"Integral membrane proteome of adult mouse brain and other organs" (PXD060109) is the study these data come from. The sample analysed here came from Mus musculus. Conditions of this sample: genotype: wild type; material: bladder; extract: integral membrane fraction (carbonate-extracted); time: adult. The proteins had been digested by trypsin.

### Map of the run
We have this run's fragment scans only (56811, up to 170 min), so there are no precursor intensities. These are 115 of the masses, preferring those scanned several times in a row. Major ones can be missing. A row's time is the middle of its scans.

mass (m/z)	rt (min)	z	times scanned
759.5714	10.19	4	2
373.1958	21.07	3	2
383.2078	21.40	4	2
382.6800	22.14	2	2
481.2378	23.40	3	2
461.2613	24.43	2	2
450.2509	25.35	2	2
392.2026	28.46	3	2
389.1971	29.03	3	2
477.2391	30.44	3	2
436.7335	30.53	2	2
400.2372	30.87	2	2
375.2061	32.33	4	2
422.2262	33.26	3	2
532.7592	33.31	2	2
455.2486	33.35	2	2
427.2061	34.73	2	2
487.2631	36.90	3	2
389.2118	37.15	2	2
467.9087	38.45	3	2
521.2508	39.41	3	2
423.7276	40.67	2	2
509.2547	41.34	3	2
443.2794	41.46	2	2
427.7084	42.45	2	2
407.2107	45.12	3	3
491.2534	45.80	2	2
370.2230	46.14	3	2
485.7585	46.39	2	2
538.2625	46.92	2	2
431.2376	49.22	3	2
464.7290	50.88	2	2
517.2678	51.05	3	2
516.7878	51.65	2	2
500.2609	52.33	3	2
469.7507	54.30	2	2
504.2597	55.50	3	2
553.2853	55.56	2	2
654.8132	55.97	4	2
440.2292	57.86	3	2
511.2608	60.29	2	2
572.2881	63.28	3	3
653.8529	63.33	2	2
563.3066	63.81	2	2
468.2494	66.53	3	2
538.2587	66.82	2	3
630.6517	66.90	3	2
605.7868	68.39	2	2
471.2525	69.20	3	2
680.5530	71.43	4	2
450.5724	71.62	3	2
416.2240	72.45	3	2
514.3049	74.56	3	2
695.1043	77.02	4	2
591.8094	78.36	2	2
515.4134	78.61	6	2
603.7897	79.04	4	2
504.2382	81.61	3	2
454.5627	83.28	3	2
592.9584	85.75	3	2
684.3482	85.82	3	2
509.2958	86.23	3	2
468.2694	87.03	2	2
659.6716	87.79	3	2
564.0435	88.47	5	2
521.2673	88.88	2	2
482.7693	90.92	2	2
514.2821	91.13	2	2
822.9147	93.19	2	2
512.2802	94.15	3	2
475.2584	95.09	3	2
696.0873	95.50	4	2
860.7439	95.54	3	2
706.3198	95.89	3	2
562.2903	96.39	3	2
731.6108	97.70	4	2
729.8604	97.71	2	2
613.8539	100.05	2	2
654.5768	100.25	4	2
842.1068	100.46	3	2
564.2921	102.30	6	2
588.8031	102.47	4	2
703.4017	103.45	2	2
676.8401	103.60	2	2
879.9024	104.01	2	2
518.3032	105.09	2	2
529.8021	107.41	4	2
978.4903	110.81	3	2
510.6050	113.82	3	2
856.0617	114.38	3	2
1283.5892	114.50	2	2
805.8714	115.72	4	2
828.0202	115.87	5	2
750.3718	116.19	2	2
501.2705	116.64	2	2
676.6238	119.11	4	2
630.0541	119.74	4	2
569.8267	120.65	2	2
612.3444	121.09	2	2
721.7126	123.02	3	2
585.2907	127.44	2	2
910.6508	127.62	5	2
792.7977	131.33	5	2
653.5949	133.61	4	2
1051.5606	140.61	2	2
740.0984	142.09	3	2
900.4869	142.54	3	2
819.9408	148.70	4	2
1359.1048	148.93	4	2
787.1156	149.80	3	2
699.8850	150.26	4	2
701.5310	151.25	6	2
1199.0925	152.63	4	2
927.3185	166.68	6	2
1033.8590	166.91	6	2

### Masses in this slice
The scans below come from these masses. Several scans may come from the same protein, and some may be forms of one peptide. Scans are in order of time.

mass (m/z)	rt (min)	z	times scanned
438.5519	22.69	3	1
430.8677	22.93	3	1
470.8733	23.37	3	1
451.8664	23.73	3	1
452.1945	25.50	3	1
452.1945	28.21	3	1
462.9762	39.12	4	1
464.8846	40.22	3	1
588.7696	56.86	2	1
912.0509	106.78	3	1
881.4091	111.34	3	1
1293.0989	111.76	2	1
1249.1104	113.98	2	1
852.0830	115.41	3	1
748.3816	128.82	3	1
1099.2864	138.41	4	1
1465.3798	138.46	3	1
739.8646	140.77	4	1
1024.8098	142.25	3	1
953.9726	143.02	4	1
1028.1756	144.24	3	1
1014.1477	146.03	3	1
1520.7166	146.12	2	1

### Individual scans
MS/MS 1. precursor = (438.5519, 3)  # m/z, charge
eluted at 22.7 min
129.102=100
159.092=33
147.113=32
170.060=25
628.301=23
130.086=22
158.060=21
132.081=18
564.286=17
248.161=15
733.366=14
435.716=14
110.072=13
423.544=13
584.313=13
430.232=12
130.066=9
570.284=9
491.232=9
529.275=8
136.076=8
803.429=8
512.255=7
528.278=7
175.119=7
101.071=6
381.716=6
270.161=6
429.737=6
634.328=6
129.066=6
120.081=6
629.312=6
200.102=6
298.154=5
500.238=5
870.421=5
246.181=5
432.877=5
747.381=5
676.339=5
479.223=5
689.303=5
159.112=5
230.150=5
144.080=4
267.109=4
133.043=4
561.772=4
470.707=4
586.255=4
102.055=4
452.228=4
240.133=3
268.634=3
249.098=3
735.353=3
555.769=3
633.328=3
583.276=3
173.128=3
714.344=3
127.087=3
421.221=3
Candidate peptides:
#1 WKEHGC[+71.0371]QQVK [70%]
#2 something else [30%]
Ions assigned:
  101.07 imm. Q
  102.06 imm. E
  110.07 imm. H
  129.10 y(1)-H2O
  130.09 y(1)-NH3
  147.11 y(1)
  159.09 imm. W
  246.18 y(2)
  298.15 b(2)-NH3
  432.88 prec-NH3³⁺
  435.72 y(7)²⁺
  452.23 KEHG internal
  470.71 b(7)²⁺
  491.23 y(8)-H2O²⁺
  500.24 y(8)²⁺
  555.77 y(9)-NH3²⁺
  564.29 y(9)²⁺
  676.34 y(5)
  733.37 y(6)
  870.42 y(7)

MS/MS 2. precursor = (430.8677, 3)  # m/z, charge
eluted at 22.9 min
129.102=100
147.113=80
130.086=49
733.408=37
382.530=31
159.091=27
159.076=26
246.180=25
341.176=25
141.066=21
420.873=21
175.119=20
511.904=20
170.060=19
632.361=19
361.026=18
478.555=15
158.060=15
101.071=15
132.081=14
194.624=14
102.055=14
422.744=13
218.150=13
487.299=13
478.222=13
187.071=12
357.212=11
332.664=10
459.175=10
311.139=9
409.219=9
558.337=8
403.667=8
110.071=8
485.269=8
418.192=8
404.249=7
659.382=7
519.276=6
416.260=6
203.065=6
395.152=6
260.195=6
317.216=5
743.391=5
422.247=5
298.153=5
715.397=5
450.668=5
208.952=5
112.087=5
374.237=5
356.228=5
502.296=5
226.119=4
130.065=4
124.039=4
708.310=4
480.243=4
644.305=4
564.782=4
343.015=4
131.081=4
Candidate peptides:
#1 WKEHGC[+47.9847]QQVK [40%]
#2 something else [60%]
Ions assigned:
  101.07 imm. Q
  102.06 imm. E
  110.07 imm. H
  129.10 y(1)-H2O
  130.09 y(1)-NH3
  147.11 y(1)
  159.09 imm. W
  246.18 y(2)
  298.15 b(2)-NH3
  311.14 b(5)-NH3²⁺
  356.23 y(3)-H2O
  357.21 y(3)-NH3
  374.24 y(3)
  395.15 b(6)²⁺
  450.67 b(7)-NH3²⁺
  485.27 y(4)-NH3
  502.30 y(4)

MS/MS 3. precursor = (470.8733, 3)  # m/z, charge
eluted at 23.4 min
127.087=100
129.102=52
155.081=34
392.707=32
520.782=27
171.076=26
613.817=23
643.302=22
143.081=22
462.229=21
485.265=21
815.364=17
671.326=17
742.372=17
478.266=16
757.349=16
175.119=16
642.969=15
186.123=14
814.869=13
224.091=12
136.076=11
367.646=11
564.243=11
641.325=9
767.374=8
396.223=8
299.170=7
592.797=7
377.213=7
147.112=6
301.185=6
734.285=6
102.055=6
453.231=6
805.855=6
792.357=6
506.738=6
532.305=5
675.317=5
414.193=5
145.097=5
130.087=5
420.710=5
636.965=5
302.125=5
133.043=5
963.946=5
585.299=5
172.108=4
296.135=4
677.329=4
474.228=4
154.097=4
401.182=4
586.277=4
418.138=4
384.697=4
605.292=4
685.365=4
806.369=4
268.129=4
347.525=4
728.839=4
Candidate peptides:
#1 DH[+57.0215]HTADLC[+57.0215]QEK [15%]
#2 DHH[+57.0215]TADLC[+57.0215]QEK [15%]
#3 D[+57.0215]HHTADLC[+57.0215]QEK [5%]
#4 something else [65%]
Ions assigned for the first candidate:
  102.06 imm. E
  129.10 y(1)-H2O
  130.09 y(1)-NH3
  133.04 imm. C(cam)
  147.11 y(1)
  224.09 b(3)²⁺
  367.65 b(6)²⁺
  564.24 y(4)
  677.33 y(5)
  734.29 b(6)
  792.36 y(6)

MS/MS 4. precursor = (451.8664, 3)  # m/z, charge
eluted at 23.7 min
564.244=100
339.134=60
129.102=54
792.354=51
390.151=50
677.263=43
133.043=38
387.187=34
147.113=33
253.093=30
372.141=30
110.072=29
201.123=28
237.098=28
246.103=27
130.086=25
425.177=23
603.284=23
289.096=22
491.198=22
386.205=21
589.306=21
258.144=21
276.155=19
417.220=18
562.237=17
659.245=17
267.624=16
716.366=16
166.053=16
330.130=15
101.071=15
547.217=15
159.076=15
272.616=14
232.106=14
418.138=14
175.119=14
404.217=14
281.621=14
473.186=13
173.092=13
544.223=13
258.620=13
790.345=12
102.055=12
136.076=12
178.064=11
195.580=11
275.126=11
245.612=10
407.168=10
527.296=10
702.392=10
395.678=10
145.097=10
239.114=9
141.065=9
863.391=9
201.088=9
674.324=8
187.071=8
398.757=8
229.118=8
Candidate peptides:
#1 DHHTADLC[+57.0215]QEK [99%]
Ions assigned:
  101.07 imm. Q
  102.06 imm. E
  110.07 imm. H
  129.10 y(1)-H2O
  130.09 y(1)-NH3
  133.04 imm. C(cam)
  145.10 TA-CO internal
  147.11 y(1)
  159.08 AD-CO internal
  173.09 TA internal
  187.07 AD internal
  195.58 b(3)²⁺
  201.12 DL-CO internal
  229.12 DL internal
  237.10 b(4)-H2O²⁺
  239.11 HT internal
  246.10 b(4)²⁺
  253.09 b(2)
  258.14 y(2)-H2O
  272.62 b(5)-H2O²⁺
  275.13 HH internal
  276.16 y(2)
  281.62 b(5)²⁺
  289.10 C[+57.0215]Q internal
  330.13 b(6)-H2O²⁺
  339.13 b(6)²⁺
  372.14 b(3)-H2O
  386.21 y(3)-H2O
  387.19 y(3)-NH3
  390.15 b(3)
  395.68 b(7)²⁺
  404.22 y(3)
  418.14 C[+57.0215]QE internal
  425.18 HTAD internal
  473.19 b(4)-H2O
  491.20 b(4)
  544.22 b(5)-H2O
  547.22 y(4)-NH3
  562.24 b(5)
  564.24 y(4)
  677.26 b(6)
  790.35 b(7)
  792.35 y(6)
  863.39 y(7)

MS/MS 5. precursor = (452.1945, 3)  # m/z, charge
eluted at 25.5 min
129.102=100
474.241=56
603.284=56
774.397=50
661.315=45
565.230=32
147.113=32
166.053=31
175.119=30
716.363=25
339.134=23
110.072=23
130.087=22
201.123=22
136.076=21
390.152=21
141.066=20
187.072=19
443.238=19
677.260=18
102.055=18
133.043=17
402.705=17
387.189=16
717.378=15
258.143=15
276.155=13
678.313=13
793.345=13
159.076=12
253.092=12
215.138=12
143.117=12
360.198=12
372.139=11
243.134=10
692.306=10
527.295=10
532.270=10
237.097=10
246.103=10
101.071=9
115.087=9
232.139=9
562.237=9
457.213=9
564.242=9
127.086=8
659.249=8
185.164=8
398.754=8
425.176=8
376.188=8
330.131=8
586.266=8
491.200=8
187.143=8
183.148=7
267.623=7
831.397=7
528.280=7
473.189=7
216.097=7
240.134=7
Compared with scan 4, this peptide measures about 0.98 Da heavier. Shared peaks include scan 4's b(3), b(4), b(4)²⁺, b(5), b(6), b(6)²⁺, y(1) and y(2). Moved by the same mass: that scan's y(4) to 565.23, y(6) to 793.35.
Candidate peptides:
#1 DHHTADLC[+57.0215]Q[+0.9840]EK [98%]
Ions assigned:
  102.06 imm. E
  110.07 imm. H
  129.10 y(1)-H2O
  130.09 y(1)-NH3
  133.04 imm. C(cam)
  147.11 y(1)
  237.10 b(4)-H2O²⁺
  246.10 b(4)²⁺
  253.09 b(2)
  258.14 y(2)-H2O
  276.16 y(2)
  330.13 b(6)-H2O²⁺
  339.13 b(6)²⁺
  372.14 b(3)-H2O
  387.19 y(3)-H2O
  390.15 b(3)
  425.18 HTAD internal
  473.19 b(4)-H2O
  491.20 b(4)
  562.24 b(5)
  565.23 y(4)
  659.25 b(6)-H2O
  677.26 b(6)
  678.31 y(5)
  793.35 y(6)

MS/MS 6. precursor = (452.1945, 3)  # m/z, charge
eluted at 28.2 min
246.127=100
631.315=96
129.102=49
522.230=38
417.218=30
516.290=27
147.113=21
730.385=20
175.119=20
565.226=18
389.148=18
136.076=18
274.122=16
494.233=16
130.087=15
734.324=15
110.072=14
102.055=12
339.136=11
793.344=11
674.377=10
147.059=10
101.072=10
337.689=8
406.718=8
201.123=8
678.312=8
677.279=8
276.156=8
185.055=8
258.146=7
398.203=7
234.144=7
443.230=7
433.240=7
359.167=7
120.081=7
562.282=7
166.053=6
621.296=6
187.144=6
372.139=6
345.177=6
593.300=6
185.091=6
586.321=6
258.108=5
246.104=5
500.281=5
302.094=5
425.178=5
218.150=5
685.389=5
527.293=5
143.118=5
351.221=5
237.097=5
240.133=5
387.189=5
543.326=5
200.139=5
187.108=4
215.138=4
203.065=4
The same precursor as scan 5, but 3 min later. The peaks in common include scan 5's b(4)²⁺, b(6)²⁺, y(1), y(2), y(4), y(5) and y(6).
Candidate peptides:
#1 DHHTADLC[+57.0215]Q[+0.9840]EK [99%]
Ions assigned:
  102.06 imm. E
  110.07 imm. H
  129.10 y(1)-H2O
  130.09 y(1)-NH3
  147.11 y(1)
  237.10 b(4)-H2O²⁺
  246.10 b(4)²⁺
  258.15 y(2)-H2O
  276.16 y(2)
  339.14 b(6)²⁺
  372.14 b(3)-H2O
  387.19 y(3)-H2O
  565.23 y(4)
  678.31 y(5)
  793.34 y(6)

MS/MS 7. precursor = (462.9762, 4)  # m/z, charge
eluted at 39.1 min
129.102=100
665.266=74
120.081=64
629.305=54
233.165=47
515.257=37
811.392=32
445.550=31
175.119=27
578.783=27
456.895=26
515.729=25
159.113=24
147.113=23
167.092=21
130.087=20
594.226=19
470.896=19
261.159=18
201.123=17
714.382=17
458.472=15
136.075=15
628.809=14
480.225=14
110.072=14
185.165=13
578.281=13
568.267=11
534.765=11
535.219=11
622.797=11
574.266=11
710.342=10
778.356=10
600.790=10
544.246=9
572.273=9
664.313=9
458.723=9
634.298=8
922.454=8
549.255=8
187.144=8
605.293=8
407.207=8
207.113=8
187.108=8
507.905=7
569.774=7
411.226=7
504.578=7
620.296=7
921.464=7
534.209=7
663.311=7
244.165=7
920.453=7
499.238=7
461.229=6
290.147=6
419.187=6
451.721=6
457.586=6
Candidate peptides:
#1 SVGRDDREDITH[+57.0215]TYK [85%]
#2 something else [15%]
Ions assigned:
  110.07 imm. H
  129.10 y(1)-H2O
  130.09 y(1)-NH3
  136.08 imm. Y
  147.11 y(1)
  159.11 a(2)
  187.11 b(2)
  407.21 y(9)³⁺
  411.23 y(3)
  445.55 y(10)³⁺
  458.47 prec-H2O⁴⁺
  458.72 prec-NH3⁴⁺
  480.23 b(12)³⁺
  515.26 b(5)
  515.73 b(9)²⁺
  568.27 b(14)³⁺
  572.27 b(10)²⁺
  622.80 b(11)²⁺

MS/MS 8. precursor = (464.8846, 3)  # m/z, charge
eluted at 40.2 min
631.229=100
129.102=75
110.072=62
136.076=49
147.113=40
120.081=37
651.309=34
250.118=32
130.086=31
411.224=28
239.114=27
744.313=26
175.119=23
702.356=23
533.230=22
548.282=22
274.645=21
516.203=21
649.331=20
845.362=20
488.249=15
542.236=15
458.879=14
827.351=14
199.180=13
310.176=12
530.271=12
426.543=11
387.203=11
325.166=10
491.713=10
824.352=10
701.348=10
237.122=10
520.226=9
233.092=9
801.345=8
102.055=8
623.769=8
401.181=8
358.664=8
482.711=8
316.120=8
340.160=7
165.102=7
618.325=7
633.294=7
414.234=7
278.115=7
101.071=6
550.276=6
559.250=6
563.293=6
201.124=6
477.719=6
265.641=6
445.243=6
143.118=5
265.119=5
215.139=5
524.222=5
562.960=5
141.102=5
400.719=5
Candidate peptides:
#1 DDREDITHTYK [99%]
Ions assigned:
  102.06 imm. E
  110.07 imm. H
  129.10 y(1)-H2O
  130.09 y(1)-NH3
  136.08 imm. Y
  147.11 y(1)
  215.14 IT internal
  237.12 TY-CO internal
  239.11 TH internal
  265.12 TY internal
  265.64 y(4)-H2O²⁺
  274.65 y(4)²⁺
  310.18 y(2)
  316.12 b(5)²⁺
  325.17 y(5)²⁺
  340.16 THT internal
  411.22 y(3)
  426.54 y(10)³⁺
  458.88 prec-H2O³⁺
  482.71 b(8)-H2O²⁺
  491.71 b(8)²⁺
  516.20 b(4)
  530.27 y(4)-H2O
  533.23 b(9)-H2O²⁺
  542.24 b(9)²⁺
  548.28 y(4)
  623.77 b(10)²⁺
  631.23 b(5)
  649.33 y(5)
  744.31 b(6)
  827.35 b(7)-H2O
  845.36 b(7)

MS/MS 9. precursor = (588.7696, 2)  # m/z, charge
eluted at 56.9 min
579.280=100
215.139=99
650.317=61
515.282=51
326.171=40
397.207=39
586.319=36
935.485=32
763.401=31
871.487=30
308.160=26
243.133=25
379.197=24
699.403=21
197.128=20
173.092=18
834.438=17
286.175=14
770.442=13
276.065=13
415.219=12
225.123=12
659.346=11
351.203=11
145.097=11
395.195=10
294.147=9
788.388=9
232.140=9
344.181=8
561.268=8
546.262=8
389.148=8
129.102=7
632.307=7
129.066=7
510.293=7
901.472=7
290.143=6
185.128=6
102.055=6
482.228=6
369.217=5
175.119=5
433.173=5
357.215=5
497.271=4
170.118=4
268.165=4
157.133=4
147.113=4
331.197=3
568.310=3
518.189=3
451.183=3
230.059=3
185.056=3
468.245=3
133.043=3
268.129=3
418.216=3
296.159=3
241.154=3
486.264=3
Candidate peptides:
#1 C[+57.0215]DLEIQAN[+0.9840]GR [60%]
#2 C[+57.0215]DLEIQ[+0.9840]ANGR [10%]
#3 something else [30%]
Ions assigned for the first candidate:
  102.06 imm. E
  133.04 a(1)
  175.12 y(1)
  232.14 y(2)
  276.07 b(2)
  389.15 b(3)
  518.19 b(4)
  546.26 y(5)
  659.35 y(6)
  788.39 y(7)
  901.47 y(8)

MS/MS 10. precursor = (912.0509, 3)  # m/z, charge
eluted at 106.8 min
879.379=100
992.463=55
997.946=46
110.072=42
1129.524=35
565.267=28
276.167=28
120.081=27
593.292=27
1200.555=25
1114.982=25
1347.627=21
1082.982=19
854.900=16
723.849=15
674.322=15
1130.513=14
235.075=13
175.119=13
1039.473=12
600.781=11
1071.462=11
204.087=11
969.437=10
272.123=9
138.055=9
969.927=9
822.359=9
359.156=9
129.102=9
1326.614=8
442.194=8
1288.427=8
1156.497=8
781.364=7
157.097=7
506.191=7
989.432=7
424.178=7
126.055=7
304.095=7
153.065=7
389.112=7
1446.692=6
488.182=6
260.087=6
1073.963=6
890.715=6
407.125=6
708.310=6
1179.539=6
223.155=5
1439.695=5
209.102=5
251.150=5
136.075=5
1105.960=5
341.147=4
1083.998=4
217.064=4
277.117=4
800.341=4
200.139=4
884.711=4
Candidate peptides:
#1 VGDSM[+15.9949]SM[+15.9949]GNDFDVFAHIGNDTSETR [99%]
Ions assigned:
  110.07 imm. H
  120.08 imm. F
  129.10 a(2)
  157.10 b(2)
  175.12 y(1)
  209.10 AH internal
  217.06 SM[+15.9949]-H2O internal
  223.16 HI-CO internal
  235.08 SM[+15.9949] internal
  251.15 HI internal
  260.09 GDS internal
  272.12 b(3)
  276.17 y(2)
  341.15 b(4)-H2O
  359.16 b(4)
  407.13 GDSM[+15.9949] internal
  442.19 b(5)-CH4SO
  488.18 b(5)-H2O
  506.19 b(5)
  565.27 y(10)²⁺
  593.29 y(5)
  600.78 y(11)²⁺
  674.32 y(12)²⁺
  708.31 y(6)
  723.85 y(13)²⁺
  781.36 y(14)²⁺
  822.36 y(7)
  854.90 y(15)²⁺
  879.38 y(8)
  890.72 prec-CH4SO³⁺
  969.44 y(17)²⁺
  989.43 y(18)-NH3²⁺
  992.46 y(9)
  997.95 y(18)²⁺
  1071.46 y(19)²⁺
  1082.98 y(20)-CH4SO²⁺
  1114.98 y(20)²⁺
  1129.52 y(10)
  1200.56 y(11)
  1347.63 y(12)
  1446.69 y(13)

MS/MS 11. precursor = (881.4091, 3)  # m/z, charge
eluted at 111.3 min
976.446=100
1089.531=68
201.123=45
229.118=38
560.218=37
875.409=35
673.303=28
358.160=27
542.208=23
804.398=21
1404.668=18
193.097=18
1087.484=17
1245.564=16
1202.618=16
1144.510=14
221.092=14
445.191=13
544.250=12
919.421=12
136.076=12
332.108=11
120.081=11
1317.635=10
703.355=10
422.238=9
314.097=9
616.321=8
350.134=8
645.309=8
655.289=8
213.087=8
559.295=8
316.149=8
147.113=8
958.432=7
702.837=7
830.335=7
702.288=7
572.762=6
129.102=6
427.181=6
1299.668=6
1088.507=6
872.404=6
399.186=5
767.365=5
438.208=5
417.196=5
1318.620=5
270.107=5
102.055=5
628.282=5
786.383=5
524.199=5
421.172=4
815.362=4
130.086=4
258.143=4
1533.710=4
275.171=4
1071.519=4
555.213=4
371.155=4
Candidate peptides:
#1 GYEASVDSLTFGAVTGPDPSEE[+57.0215]AGTK [20%]
#2 GYEASVDSLTFGAVTGPDPSE[+57.0215]EAGTK [20%]
#3 something else [60%]
Ions assigned for the first candidate:
  102.06 imm. E
  120.08 imm. F
  129.10 y(1)-H2O
  130.09 y(1)-NH3
  136.08 imm. Y
  147.11 y(1)
  193.10 a(2)
  221.09 b(2)
  258.14 ASV internal
  270.11 GPD internal
  316.15 DSL internal
  350.13 b(3)
  371.16 TGPD internal
  417.20 DSLT internal
  421.17 b(4)
  438.21 y(8)²⁺
  544.25 y(10)²⁺
  572.76 y(11)²⁺
  875.41 y(8)
  1087.48 y(10)
  1144.51 y(11)
  1245.56 y(12)

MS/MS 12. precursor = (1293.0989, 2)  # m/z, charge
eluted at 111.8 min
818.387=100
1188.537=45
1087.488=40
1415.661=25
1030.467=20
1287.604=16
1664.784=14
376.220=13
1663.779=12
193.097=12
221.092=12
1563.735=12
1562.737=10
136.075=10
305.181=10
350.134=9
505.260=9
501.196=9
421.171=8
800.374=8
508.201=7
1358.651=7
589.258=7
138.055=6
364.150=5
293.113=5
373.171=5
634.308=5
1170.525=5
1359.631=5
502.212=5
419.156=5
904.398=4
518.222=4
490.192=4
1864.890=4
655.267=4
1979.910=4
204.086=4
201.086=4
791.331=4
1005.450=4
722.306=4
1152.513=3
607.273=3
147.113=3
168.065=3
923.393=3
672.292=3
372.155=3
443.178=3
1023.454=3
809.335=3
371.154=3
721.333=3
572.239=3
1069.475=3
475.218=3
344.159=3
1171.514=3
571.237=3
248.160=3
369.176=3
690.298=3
Candidate peptides:
#1 GYEASVDSLTFGAVTGPDPSEEAGTK [99%]
Ions assigned:
  136.08 imm. Y
  147.11 y(1)
  193.10 a(2)
  201.09 EA internal
  221.09 b(2)
  248.16 y(2)
  293.11 YE internal
  305.18 y(3)
  350.13 b(3)
  364.15 YEA internal
  371.15 TGPD internal
  373.17 ASVD internal
  376.22 y(4)
  421.17 b(4)
  443.18 PSEE internal
  490.19 b(5)-H2O
  505.26 y(5)
  508.20 b(5)
  571.24 PSEEAG internal
  589.26 b(6)-H2O
  607.27 b(6)
  634.31 y(6)
  721.33 y(7)
  800.37 y(8)-H2O
  809.34 b(8)
  818.39 y(8)
  904.40 b(9)-H2O
  1005.45 b(10)-H2O
  1023.45 b(10)
  1030.47 y(10)
  1069.48 y(11)-H2O
  1087.49 y(11)
  1152.51 b(11)-H2O
  1170.53 b(11)
  1171.51 y(12)-NH3
  1188.54 y(12)
  1287.60 y(13)
  1358.65 y(14)
  1415.66 y(15)
  1562.74 y(16)
  1563.74 y(16)+i
  1663.78 y(17)
  1664.78 y(17)+i

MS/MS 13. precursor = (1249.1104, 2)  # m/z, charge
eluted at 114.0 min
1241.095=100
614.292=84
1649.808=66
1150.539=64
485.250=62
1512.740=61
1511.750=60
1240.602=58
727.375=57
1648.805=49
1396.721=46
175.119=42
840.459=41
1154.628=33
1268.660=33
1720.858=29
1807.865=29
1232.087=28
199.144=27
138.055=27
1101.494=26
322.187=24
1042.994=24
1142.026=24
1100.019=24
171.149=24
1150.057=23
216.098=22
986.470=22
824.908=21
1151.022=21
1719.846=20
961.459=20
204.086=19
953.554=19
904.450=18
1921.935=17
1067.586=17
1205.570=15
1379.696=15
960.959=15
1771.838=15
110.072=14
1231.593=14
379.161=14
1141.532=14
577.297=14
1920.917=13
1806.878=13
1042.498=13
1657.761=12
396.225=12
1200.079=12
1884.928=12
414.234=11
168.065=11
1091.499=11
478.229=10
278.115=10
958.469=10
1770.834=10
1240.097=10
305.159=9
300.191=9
Candidate peptides:
#1 VVTNYNSAHDQNSNLLIEYFR [99%]
Ions assigned:
  110.07 imm. H
  171.15 a(2)
  175.12 y(1)
  199.14 b(2)
  216.10 TN internal
  278.12 NY internal
  300.19 b(3)
  305.16 y(2)-NH3
  322.19 y(2)
  379.16 TNY internal
  396.23 b(4)-H2O
  414.23 b(4)
  478.23 VTNY internal
  485.25 y(3)
  577.30 b(5)
  614.29 y(4)
  727.38 y(5)
  824.91 y(13)²⁺
  840.46 y(6)
  953.55 y(7)
  958.47 a(9)
  960.96 y(16)²⁺
  961.46 y(16)²⁺+i
  986.47 b(9)
  1042.50 y(17)²⁺
  1042.99 y(17)²⁺+i
  1067.59 y(8)
  1101.49 b(10)
  1141.53 y(19)-NH3²⁺
  1142.03 y(19)-NH3²⁺+i
  1154.63 y(9)
  1240.10 prec-H2O²⁺
  1240.60 prec-NH3²⁺
  1241.10 prec-NH3²⁺+i
  1268.66 y(10)
  1379.70 y(11)-NH3
  1396.72 y(11)
  1511.75 y(12)
  1648.81 y(13)
  1649.81 y(13)+i
  1657.76 b(15)
  1719.85 y(14)
  1720.86 y(14)+i
  1770.83 b(16)
  1771.84 b(16)+i
  1806.88 y(15)
  1920.92 y(16)
  1921.94 y(16)+i

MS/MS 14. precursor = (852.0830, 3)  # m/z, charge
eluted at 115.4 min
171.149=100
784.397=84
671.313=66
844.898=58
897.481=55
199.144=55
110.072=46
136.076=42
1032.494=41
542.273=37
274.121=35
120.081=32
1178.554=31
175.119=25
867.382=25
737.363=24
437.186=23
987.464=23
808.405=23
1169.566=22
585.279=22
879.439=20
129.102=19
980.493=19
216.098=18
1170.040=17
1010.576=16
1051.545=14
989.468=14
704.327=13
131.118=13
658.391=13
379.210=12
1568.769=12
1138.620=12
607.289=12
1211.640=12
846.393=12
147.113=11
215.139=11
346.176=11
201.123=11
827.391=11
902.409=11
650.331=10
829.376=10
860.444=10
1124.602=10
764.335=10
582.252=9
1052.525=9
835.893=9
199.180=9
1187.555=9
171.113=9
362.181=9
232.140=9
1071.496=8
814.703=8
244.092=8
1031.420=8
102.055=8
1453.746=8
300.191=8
Candidate peptides: unidentified

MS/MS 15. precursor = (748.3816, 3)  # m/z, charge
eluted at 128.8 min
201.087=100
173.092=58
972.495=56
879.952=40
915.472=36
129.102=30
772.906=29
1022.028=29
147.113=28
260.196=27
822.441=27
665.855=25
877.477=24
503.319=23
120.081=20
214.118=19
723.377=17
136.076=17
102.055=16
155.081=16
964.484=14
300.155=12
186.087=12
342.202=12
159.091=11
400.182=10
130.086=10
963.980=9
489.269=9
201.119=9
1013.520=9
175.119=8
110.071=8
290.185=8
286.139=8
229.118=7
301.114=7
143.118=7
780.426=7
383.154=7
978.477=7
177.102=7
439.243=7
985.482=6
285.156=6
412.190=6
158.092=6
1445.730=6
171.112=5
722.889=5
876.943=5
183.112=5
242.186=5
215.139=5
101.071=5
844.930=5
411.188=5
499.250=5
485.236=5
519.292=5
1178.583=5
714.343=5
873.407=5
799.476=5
Candidate peptides:
#1 AEVNADVVDWIRQEDGSVLK [99%]
Ions assigned:
  101.07 imm. Q
  102.06 imm. E
  129.10 y(1)-H2O
  130.09 y(1)-NH3
  147.11 y(1)
  158.09 NA-CO internal
  159.09 imm. W
  173.09 a(2)
  186.09 NA internal
  201.09 b(2)
  214.12 VN internal
  215.14 y(4)-NH3²⁺
  229.12 EV internal
  242.19 y(2)-H2O
  260.20 y(2)
  285.16 VNA internal
  286.14 ADV internal
  300.16 b(3)
  301.11 NAD internal
  400.18 VNAD internal
  485.24 b(5)
  503.32 y(5)
  665.86 y(11)²⁺
  723.38 y(12)²⁺
  772.91 y(13)²⁺
  822.44 y(14)²⁺
  879.95 y(15)²⁺
  915.47 y(16)²⁺
  963.98 y(17)-NH3²⁺
  964.48 y(17)-NH3²⁺+i
  972.50 y(17)²⁺
  1022.03 y(18)²⁺
  1445.73 y(12)

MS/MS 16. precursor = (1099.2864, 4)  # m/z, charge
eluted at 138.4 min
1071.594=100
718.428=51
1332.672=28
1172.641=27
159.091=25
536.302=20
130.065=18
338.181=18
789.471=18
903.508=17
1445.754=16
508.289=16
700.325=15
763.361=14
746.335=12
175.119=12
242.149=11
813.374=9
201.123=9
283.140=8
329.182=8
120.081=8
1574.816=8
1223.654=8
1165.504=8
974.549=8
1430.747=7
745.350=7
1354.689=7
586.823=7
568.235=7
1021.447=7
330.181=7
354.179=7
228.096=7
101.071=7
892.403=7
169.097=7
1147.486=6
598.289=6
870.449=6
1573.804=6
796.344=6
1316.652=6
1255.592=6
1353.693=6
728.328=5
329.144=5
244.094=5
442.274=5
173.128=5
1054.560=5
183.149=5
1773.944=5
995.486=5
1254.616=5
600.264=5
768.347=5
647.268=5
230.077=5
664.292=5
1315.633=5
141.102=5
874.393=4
Candidate peptides:
#1 FSLSDNVEEGSWSASVLDQQDNVLSLQLC[+57.0215]TPANAPIGLYR [90%]
Ions assigned:
  101.07 imm. Q
  120.08 imm. F
  141.10 PA-CO internal
  159.09 imm. W
  169.10 PA internal
  173.13 SL-CO internal
  175.12 y(1)
  201.12 SL internal
  230.08 DN internal
  242.15 LQ internal
  244.09 DQ internal
  283.14 PAN internal
  329.14 DNV internal
  329.18 SLQ internal
  330.18 b(3)-H2O
  338.18 y(2)
  354.18 PANA internal
  508.29 y(4)
  536.30 y(10)²⁺
  586.82 y(11)²⁺
  647.27 b(6)-NH3
  664.29 b(6)
  718.43 y(6)
  745.35 b(7)-H2O
  746.34 b(7)-NH3
  763.36 b(7)
  789.47 y(7)
  874.39 b(8)-H2O
  892.40 b(8)
  903.51 y(8)
  974.55 y(9)
  1021.45 b(9)
  1054.56 y(10)-NH3
  1071.59 y(10)
  1147.49 b(11)-H2O
  1165.50 b(11)
  1172.64 y(11)
  1315.63 y(12)-NH3
  1332.67 y(12)
  1445.75 y(13)
  1573.80 y(14)
  1574.82 y(14)+i
  1773.94 y(16)

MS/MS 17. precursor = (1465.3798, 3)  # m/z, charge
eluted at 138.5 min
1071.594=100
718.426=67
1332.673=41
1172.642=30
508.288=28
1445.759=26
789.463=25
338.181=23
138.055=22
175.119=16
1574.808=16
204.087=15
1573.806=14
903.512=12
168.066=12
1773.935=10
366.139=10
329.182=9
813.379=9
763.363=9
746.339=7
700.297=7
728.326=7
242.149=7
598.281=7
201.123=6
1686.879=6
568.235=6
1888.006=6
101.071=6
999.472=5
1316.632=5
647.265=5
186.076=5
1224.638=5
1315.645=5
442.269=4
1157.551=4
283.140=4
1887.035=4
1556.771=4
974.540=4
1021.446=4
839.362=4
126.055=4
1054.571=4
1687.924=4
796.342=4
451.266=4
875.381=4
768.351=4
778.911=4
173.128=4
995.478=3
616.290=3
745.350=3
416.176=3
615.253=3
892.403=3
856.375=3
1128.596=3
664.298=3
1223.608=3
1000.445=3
The same neutral mass as scan 16, at another charge and at about the same time. Shared peaks include scan 16's y(8), y(9), y(10), y(11), y(12), y(13), y(14) and y(16).
Candidate peptides:
#1 FSLSDNVEEGSWSASVLDQQDNVLSLQLC[+57.0215]TPANAPIGLYR [99%]
Ions assigned:
  101.07 imm. Q
  173.13 SL-CO internal
  175.12 y(1)
  201.12 SL internal
  242.15 LQ internal
  283.14 PAN internal
  329.18 SLQ internal
  338.18 y(2)
  416.18 SDNV internal
  442.27 LSLQ internal
  451.27 y(3)
  508.29 y(4)
  647.27 b(6)-NH3
  664.30 b(6)
  718.43 y(6)
  745.35 b(7)-H2O
  746.34 b(7)-NH3
  763.36 b(7)
  789.46 y(7)
  875.38 b(8)-NH3
  892.40 b(8)
  903.51 y(8)
  974.54 y(9)
  1021.45 b(9)
  1054.57 y(10)-NH3
  1071.59 y(10)
  1172.64 y(11)
  1315.65 y(12)-NH3
  1332.67 y(12)
  1445.76 y(13)
  1556.77 y(14)-NH3
  1573.81 y(14)
  1574.81 y(14)+i
  1773.94 y(16)
  1887.04 y(17)

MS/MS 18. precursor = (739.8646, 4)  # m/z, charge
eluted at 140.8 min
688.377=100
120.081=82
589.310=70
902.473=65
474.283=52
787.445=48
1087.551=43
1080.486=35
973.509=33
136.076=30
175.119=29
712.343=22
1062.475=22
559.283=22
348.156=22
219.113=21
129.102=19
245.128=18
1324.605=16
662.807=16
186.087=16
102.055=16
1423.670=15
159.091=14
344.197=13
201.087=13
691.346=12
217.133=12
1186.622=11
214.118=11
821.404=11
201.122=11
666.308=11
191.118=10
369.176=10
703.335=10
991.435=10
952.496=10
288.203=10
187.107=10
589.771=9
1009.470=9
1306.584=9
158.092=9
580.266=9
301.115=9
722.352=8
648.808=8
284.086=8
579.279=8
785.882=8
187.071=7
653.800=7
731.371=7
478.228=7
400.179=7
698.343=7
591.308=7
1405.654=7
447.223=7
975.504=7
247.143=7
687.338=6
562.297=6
Candidate peptides:
#1 EGDLSTKYDAPFVFAEVNADVVDWIR [99%]
Ions assigned:
  102.06 a(1)
  120.08 imm. F
  136.08 imm. Y
  158.09 y(1)-NH3
  159.09 imm. W
  175.12 y(1)
  186.09 NA internal
  187.07 b(2)
  191.12 FA-CO internal
  201.09 AE internal
  201.12 LS internal
  214.12 VN internal
  217.13 PF-CO internal
  219.11 FA internal
  245.13 PF internal
  247.14 FV internal
  284.09 b(3)-H2O
  288.20 y(2)
  301.12 NAD internal
  344.20 PFV internal
  348.16 FAE internal
  447.22 VFAE internal
  474.28 y(3)
  478.23 KYDA internal
  580.27 b(11)-H2O²⁺
  589.31 y(4)
  653.80 b(12)-H2O²⁺
  662.81 b(12)²⁺
  688.38 y(5)
  691.35 PFVFAE internal
  703.34 b(13)-H2O²⁺
  712.34 b(13)²⁺
  785.88 b(14)²⁺
  787.45 y(6)
  902.47 y(7)
  973.51 y(8)
  991.44 b(9)-H2O
  1062.48 b(10)-H2O
  1080.49 b(10)
  1087.55 y(9)
  1186.62 y(10)
  1306.58 b(12)-H2O
  1324.61 b(12)
  1405.65 b(13)-H2O
  1423.67 b(13)

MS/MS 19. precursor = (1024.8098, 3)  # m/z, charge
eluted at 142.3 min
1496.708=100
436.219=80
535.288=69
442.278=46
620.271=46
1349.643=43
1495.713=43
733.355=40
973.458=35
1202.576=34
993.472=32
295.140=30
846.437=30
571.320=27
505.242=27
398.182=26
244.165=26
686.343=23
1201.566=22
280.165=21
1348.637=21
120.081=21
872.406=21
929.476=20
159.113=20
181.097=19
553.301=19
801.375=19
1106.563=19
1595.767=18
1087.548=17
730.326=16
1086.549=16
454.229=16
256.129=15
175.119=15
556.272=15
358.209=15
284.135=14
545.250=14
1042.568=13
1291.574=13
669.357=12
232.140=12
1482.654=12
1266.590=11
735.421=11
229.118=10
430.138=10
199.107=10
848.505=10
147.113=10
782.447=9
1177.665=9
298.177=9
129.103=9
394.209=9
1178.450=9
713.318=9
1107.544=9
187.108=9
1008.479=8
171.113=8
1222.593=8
Candidate peptides:
#1 SVPWNFGQFEDGILDTC[+57.0215]LM[+15.9949]LLDM[+15.9949]NPK [99%]
Ions assigned:
  120.08 imm. F
  129.10 y(1)-H2O
  147.11 y(1)
  159.11 a(2)
  187.11 b(2)
  244.17 y(2)
  358.21 y(3)
  398.18 PWN internal
  505.24 y(4)
  545.25 PWNF internal
  556.27 y(5)-CH4SO
  620.27 y(5)
  669.36 y(6)-CH4SO
  730.33 PWNFGQ internal
  733.36 y(6)
  846.44 y(7)
  929.48 y(8)-CH4SO
  993.47 y(8)
  1106.56 y(9)
  1266.59 y(10)
  1482.65 y(12)

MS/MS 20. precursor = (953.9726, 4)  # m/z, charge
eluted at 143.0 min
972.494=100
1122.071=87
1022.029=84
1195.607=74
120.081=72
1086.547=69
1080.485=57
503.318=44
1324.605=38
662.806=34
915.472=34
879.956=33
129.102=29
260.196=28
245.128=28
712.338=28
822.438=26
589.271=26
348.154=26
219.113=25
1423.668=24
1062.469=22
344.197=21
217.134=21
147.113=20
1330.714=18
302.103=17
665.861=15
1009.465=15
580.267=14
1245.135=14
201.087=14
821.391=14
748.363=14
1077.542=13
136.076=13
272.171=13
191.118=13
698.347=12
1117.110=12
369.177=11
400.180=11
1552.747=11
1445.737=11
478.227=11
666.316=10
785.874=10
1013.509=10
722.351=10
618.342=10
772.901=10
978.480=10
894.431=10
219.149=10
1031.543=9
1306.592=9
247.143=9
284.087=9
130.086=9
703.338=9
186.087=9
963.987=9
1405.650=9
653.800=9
Against scan 18, the neutral mass is about 856.43 Da heavier. The peaks in common include scan 18's b(10), b(12), b(12)²⁺, b(13), b(13)²⁺ and b(14)²⁺. Moved by the same mass: scan 18's y(1) to 1031.54 (y(9) here), y(3) to 1330.71 (y(11) here), y(4) to 1445.74 (y(12) here).
Candidate peptides:
#1 EGDLSTKYDAPFVFAEVNADVVDWIRQEDGSVLK [99%]
Ions assigned:
  120.08 imm. F
  129.10 y(1)-H2O
  130.09 y(1)-NH3
  136.08 imm. Y
  147.11 y(1)
  186.09 NA internal
  191.12 FA-CO internal
  201.09 AE internal
  217.13 PF-CO internal
  219.11 FA internal
  219.15 FV-CO internal
  245.13 PF internal
  247.14 FV internal
  260.20 y(2)
  284.09 b(3)-H2O
  302.10 b(3)
  344.20 PFV internal
  348.15 FAE internal
  400.18 VNAD internal
  478.23 KYDA internal
  503.32 y(5)
  580.27 b(11)-H2O²⁺
  589.27 b(11)²⁺
  618.34 y(6)
  653.80 b(12)-H2O²⁺
  662.81 b(12)²⁺
  665.86 y(11)²⁺
  703.34 b(13)-H2O²⁺
  712.34 b(13)²⁺
  772.90 y(13)²⁺
  785.87 b(14)²⁺
  821.39 b(15)²⁺
  822.44 y(14)²⁺
  879.96 y(15)²⁺
  894.43 b(8)
  915.47 y(16)²⁺
  963.99 y(17)-NH3²⁺
  972.49 y(17)²⁺
  1013.51 y(18)-NH3²⁺
  1022.03 y(18)²⁺
  1031.54 y(9)
  1062.47 b(10)-H2O
  1077.54 y(19)-H2O²⁺
  1080.49 b(10)
  1086.55 y(19)²⁺
  1122.07 y(20)²⁺
  1195.61 y(21)²⁺
  1245.14 y(22)²⁺
  1306.59 b(12)-H2O
  1324.61 b(12)
  1330.71 y(11)
  1405.65 b(13)-H2O
  1423.67 b(13)
  1445.74 y(12)
  1552.75 b(14)-H2O

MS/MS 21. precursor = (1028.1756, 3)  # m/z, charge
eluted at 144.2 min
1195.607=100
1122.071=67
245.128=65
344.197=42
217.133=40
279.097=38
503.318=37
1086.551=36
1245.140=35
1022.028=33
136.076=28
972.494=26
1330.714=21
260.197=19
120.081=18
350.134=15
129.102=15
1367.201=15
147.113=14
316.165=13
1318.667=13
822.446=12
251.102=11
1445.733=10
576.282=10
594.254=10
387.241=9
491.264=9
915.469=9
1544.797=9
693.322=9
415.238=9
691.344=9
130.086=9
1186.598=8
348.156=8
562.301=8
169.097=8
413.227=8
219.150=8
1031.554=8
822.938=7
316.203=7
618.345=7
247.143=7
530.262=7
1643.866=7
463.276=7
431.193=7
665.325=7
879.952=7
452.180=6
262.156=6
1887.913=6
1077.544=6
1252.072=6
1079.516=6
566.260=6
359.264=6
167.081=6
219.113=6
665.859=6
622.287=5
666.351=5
Against scan 20, the neutral mass is about 730.36 Da lighter. The peaks in common include that scan's y(15)²⁺, y(16)²⁺, y(17)²⁺, y(18)²⁺, y(19)²⁺, y(20)²⁺, y(21)²⁺ and y(22)²⁺. Shifted by that mass: that scan's b(10) to 350.13 (b(3) here), b(12) to 594.25 (b(5) here), b(13) to 693.32 (b(6) here).
Candidate peptides:
#1 YDAPFVFAEVNADVVDWIRQEDGSVLK [99%]
Ions assigned:
  120.08 imm. F
  129.10 y(1)-H2O
  130.09 y(1)-NH3
  136.08 imm. Y
  147.11 y(1)
  169.10 AP internal
  217.13 PF-CO internal
  219.11 FA internal
  219.15 FV-CO internal
  245.13 PF internal
  247.14 FV internal
  251.10 a(2)
  260.20 y(2)
  279.10 b(2)
  316.17 APF internal
  344.20 PFV internal
  348.16 FAE internal
  350.13 b(3)
  359.26 y(3)
  431.19 DAPF internal
  491.26 PFVF internal
  503.32 y(5)
  562.30 PFVFA internal
  566.26 a(5)
  594.25 b(5)
  618.35 y(6)
  665.33 a(6)
  665.86 y(11)²⁺
  691.34 PFVFAE internal
  693.32 b(6)
  822.45 y(14)²⁺
  879.95 y(15)²⁺
  915.47 y(16)²⁺
  972.49 y(17)²⁺
  1022.03 y(18)²⁺
  1031.55 y(9)
  1077.54 y(19)-H2O²⁺
  1086.55 y(19)²⁺
  1122.07 y(20)²⁺
  1186.60 y(21)-H2O²⁺
  1195.61 y(21)²⁺
  1245.14 y(22)²⁺
  1318.67 y(23)²⁺
  1330.71 y(11)
  1367.20 y(24)²⁺
  1445.73 y(12)
  1544.80 y(13)
  1643.87 y(14)

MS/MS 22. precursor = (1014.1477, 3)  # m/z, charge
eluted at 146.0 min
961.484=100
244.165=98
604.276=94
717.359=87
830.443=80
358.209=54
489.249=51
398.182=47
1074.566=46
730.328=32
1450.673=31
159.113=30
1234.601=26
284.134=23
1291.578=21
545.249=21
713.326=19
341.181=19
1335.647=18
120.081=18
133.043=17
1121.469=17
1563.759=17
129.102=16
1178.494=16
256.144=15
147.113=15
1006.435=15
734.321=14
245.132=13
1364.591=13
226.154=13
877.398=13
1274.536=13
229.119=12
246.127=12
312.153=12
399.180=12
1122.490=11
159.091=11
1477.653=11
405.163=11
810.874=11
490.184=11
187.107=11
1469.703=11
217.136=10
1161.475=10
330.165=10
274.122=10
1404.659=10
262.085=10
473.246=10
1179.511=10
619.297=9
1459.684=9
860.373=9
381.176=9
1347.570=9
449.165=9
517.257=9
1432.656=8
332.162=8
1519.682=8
Compared with scan 19, the neutral mass is about 31.99 Da lighter. Recurring here: scan 19's b(2), y(1), y(2) and y(3). Shifted by that mass: that scan's y(8) to 961.48, y(9) to 1074.57, y(10) to 1234.60, y(12) to 1450.67.
Candidate peptides:
#1 SVPWNFGQFEDGILDTC[+57.0215]LMLLDMNPK [99%]
Ions assigned:
  120.08 imm. F
  129.10 y(1)-H2O
  133.04 imm. C(cam)
  147.11 y(1)
  159.09 imm. W
  159.11 a(2)
  187.11 b(2)
  217.14 LM-CO internal
  226.15 y(2)-H2O
  229.12 LD internal
  244.17 y(2)
  245.13 LM internal
  246.13 C[+57.0215]L-CO internal
  262.09 TC[+57.0215] internal
  274.12 C[+57.0215]L internal
  312.15 LDT-H2O internal
  330.17 LDT internal
  341.18 y(3)-NH3
  358.21 y(3)
  398.18 PWN internal
  405.16 C[+57.0215]LM internal
  449.17 FEDG internal
  473.25 MLLD internal
  489.25 y(4)
  545.25 PWNF internal
  604.28 y(5)
  717.36 y(6)
  730.33 PWNFGQ internal
  830.44 y(7)
  961.48 y(8)
  1074.57 y(9)
  1234.60 y(10)
  1335.65 y(11)
  1347.57 b(12)-NH3
  1364.59 b(12)
  1432.66 y(12)-H2O
  1450.67 y(12)
  1563.76 y(13)

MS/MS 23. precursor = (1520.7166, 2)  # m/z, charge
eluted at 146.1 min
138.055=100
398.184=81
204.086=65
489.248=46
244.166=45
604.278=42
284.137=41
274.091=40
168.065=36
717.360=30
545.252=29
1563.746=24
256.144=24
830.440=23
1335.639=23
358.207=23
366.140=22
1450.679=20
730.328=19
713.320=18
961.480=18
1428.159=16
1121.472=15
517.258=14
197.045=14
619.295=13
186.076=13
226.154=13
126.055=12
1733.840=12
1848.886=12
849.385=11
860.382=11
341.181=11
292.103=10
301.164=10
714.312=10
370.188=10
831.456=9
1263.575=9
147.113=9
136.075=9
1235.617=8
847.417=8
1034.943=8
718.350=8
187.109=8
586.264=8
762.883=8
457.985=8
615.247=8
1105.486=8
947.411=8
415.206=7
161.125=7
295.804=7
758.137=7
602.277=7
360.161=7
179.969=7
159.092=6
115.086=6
The same neutral mass as scan 22, at another charge and at about the same time. Shared peaks include that scan's y(4), y(5), y(6), y(7), y(8), y(11), y(12) and y(13).
Candidate peptides:
#1 SVPWNFGQFEDGILDTC[+57.0215]LMLLDMNPK [99%]
Ions assigned:
  147.11 y(1)
  159.09 imm. W
  187.11 b(2)
  226.15 y(2)-H2O
  244.17 y(2)
  341.18 y(3)-NH3
  358.21 y(3)
  360.16 LDM internal
  398.18 PWN internal
  489.25 y(4)
  545.25 PWNF internal
  586.26 y(5)-H2O
  604.28 y(5)
  714.31 b(6)-NH3
  717.36 y(6)
  730.33 PWNFGQ internal
  830.44 y(7)
  961.48 y(8)
  1335.64 y(11)
  1450.68 y(12)
  1563.75 y(13)
  1733.84 y(15)
  1848.89 y(16)

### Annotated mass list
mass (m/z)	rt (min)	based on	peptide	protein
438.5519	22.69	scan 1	WKEHGC[+71.0371]QQVK (uncertain)	Tgm2, if the peptide is right
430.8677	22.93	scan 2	WKEHGC[+47.9847]QQVK (only a guess)	Tgm2, if the peptide is right
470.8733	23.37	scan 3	DH[+57.0215]HTADLC[+57.0215]QEK (only a guess)	Tgm2, if the peptide is right
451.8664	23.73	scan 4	DHHTADLC[+57.0215]QEK	Tgm2
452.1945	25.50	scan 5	DHHTADLC[+57.0215]Q[+0.9840]EK	Tgm2
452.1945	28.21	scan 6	DHHTADLC[+57.0215]Q[+0.9840]EK	Tgm2
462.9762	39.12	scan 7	SVGRDDREDITH[+57.0215]TYK	Tgm2
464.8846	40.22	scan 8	DDREDITHTYK	Tgm2
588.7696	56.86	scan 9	C[+57.0215]DLEIQAN[+0.9840]GR (uncertain)	Tgm2, if the peptide is right
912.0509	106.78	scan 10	VGDSM[+15.9949]SM[+15.9949]GNDFDVFAHIGNDTSETR	Tgm2
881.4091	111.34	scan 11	GYEASVDSLTFGAVTGPDPSEE[+57.0215]AGTK (only a guess)	Tgm2, if the peptide is right
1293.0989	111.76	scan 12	GYEASVDSLTFGAVTGPDPSEEAGTK	Tgm2
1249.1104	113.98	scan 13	VVTNYNSAHDQNSNLLIEYFR	Tgm2
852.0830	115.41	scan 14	no label	-
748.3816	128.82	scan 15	AEVNADVVDWIRQEDGSVLK	Tgm2
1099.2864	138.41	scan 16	FSLSDNVEEGSWSASVLDQQDNVLSLQLC[+57.0215]TPANAPIGLYR	Tgm2
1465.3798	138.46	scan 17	FSLSDNVEEGSWSASVLDQQDNVLSLQLC[+57.0215]TPANAPIGLYR	Tgm2
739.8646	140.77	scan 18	EGDLSTKYDAPFVFAEVNADVVDWIR	Tgm2
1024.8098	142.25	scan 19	SVPWNFGQFEDGILDTC[+57.0215]LM[+15.9949]LLDM[+15.9949]NPK	Tgm2
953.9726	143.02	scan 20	EGDLSTKYDAPFVFAEVNADVVDWIRQEDGSVLK	Tgm2
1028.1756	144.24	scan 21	YDAPFVFAEVNADVVDWIRQEDGSVLK	Tgm2
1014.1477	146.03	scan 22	SVPWNFGQFEDGILDTC[+57.0215]LMLLDMNPK	Tgm2
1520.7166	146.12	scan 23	SVPWNFGQFEDGILDTC[+57.0215]LMLLDMNPK	Tgm2

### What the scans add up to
- Scans 4, 5, 6, 7, 8, 10, 12, 13, 15, 16, 17, 18, 19, 20, 21, 22 and 23: 12 peptides of Protein-glutamine gamma-glutamyltransferase 2 (Tgm2, P21981). These scans cover residues 20-30, 49-74, 77-116, 177-202, 297-317, 381-414, 430-444 and 479-503 of its 686 residues. Scans 1, 2, 3, 9 and 11 may belong here too.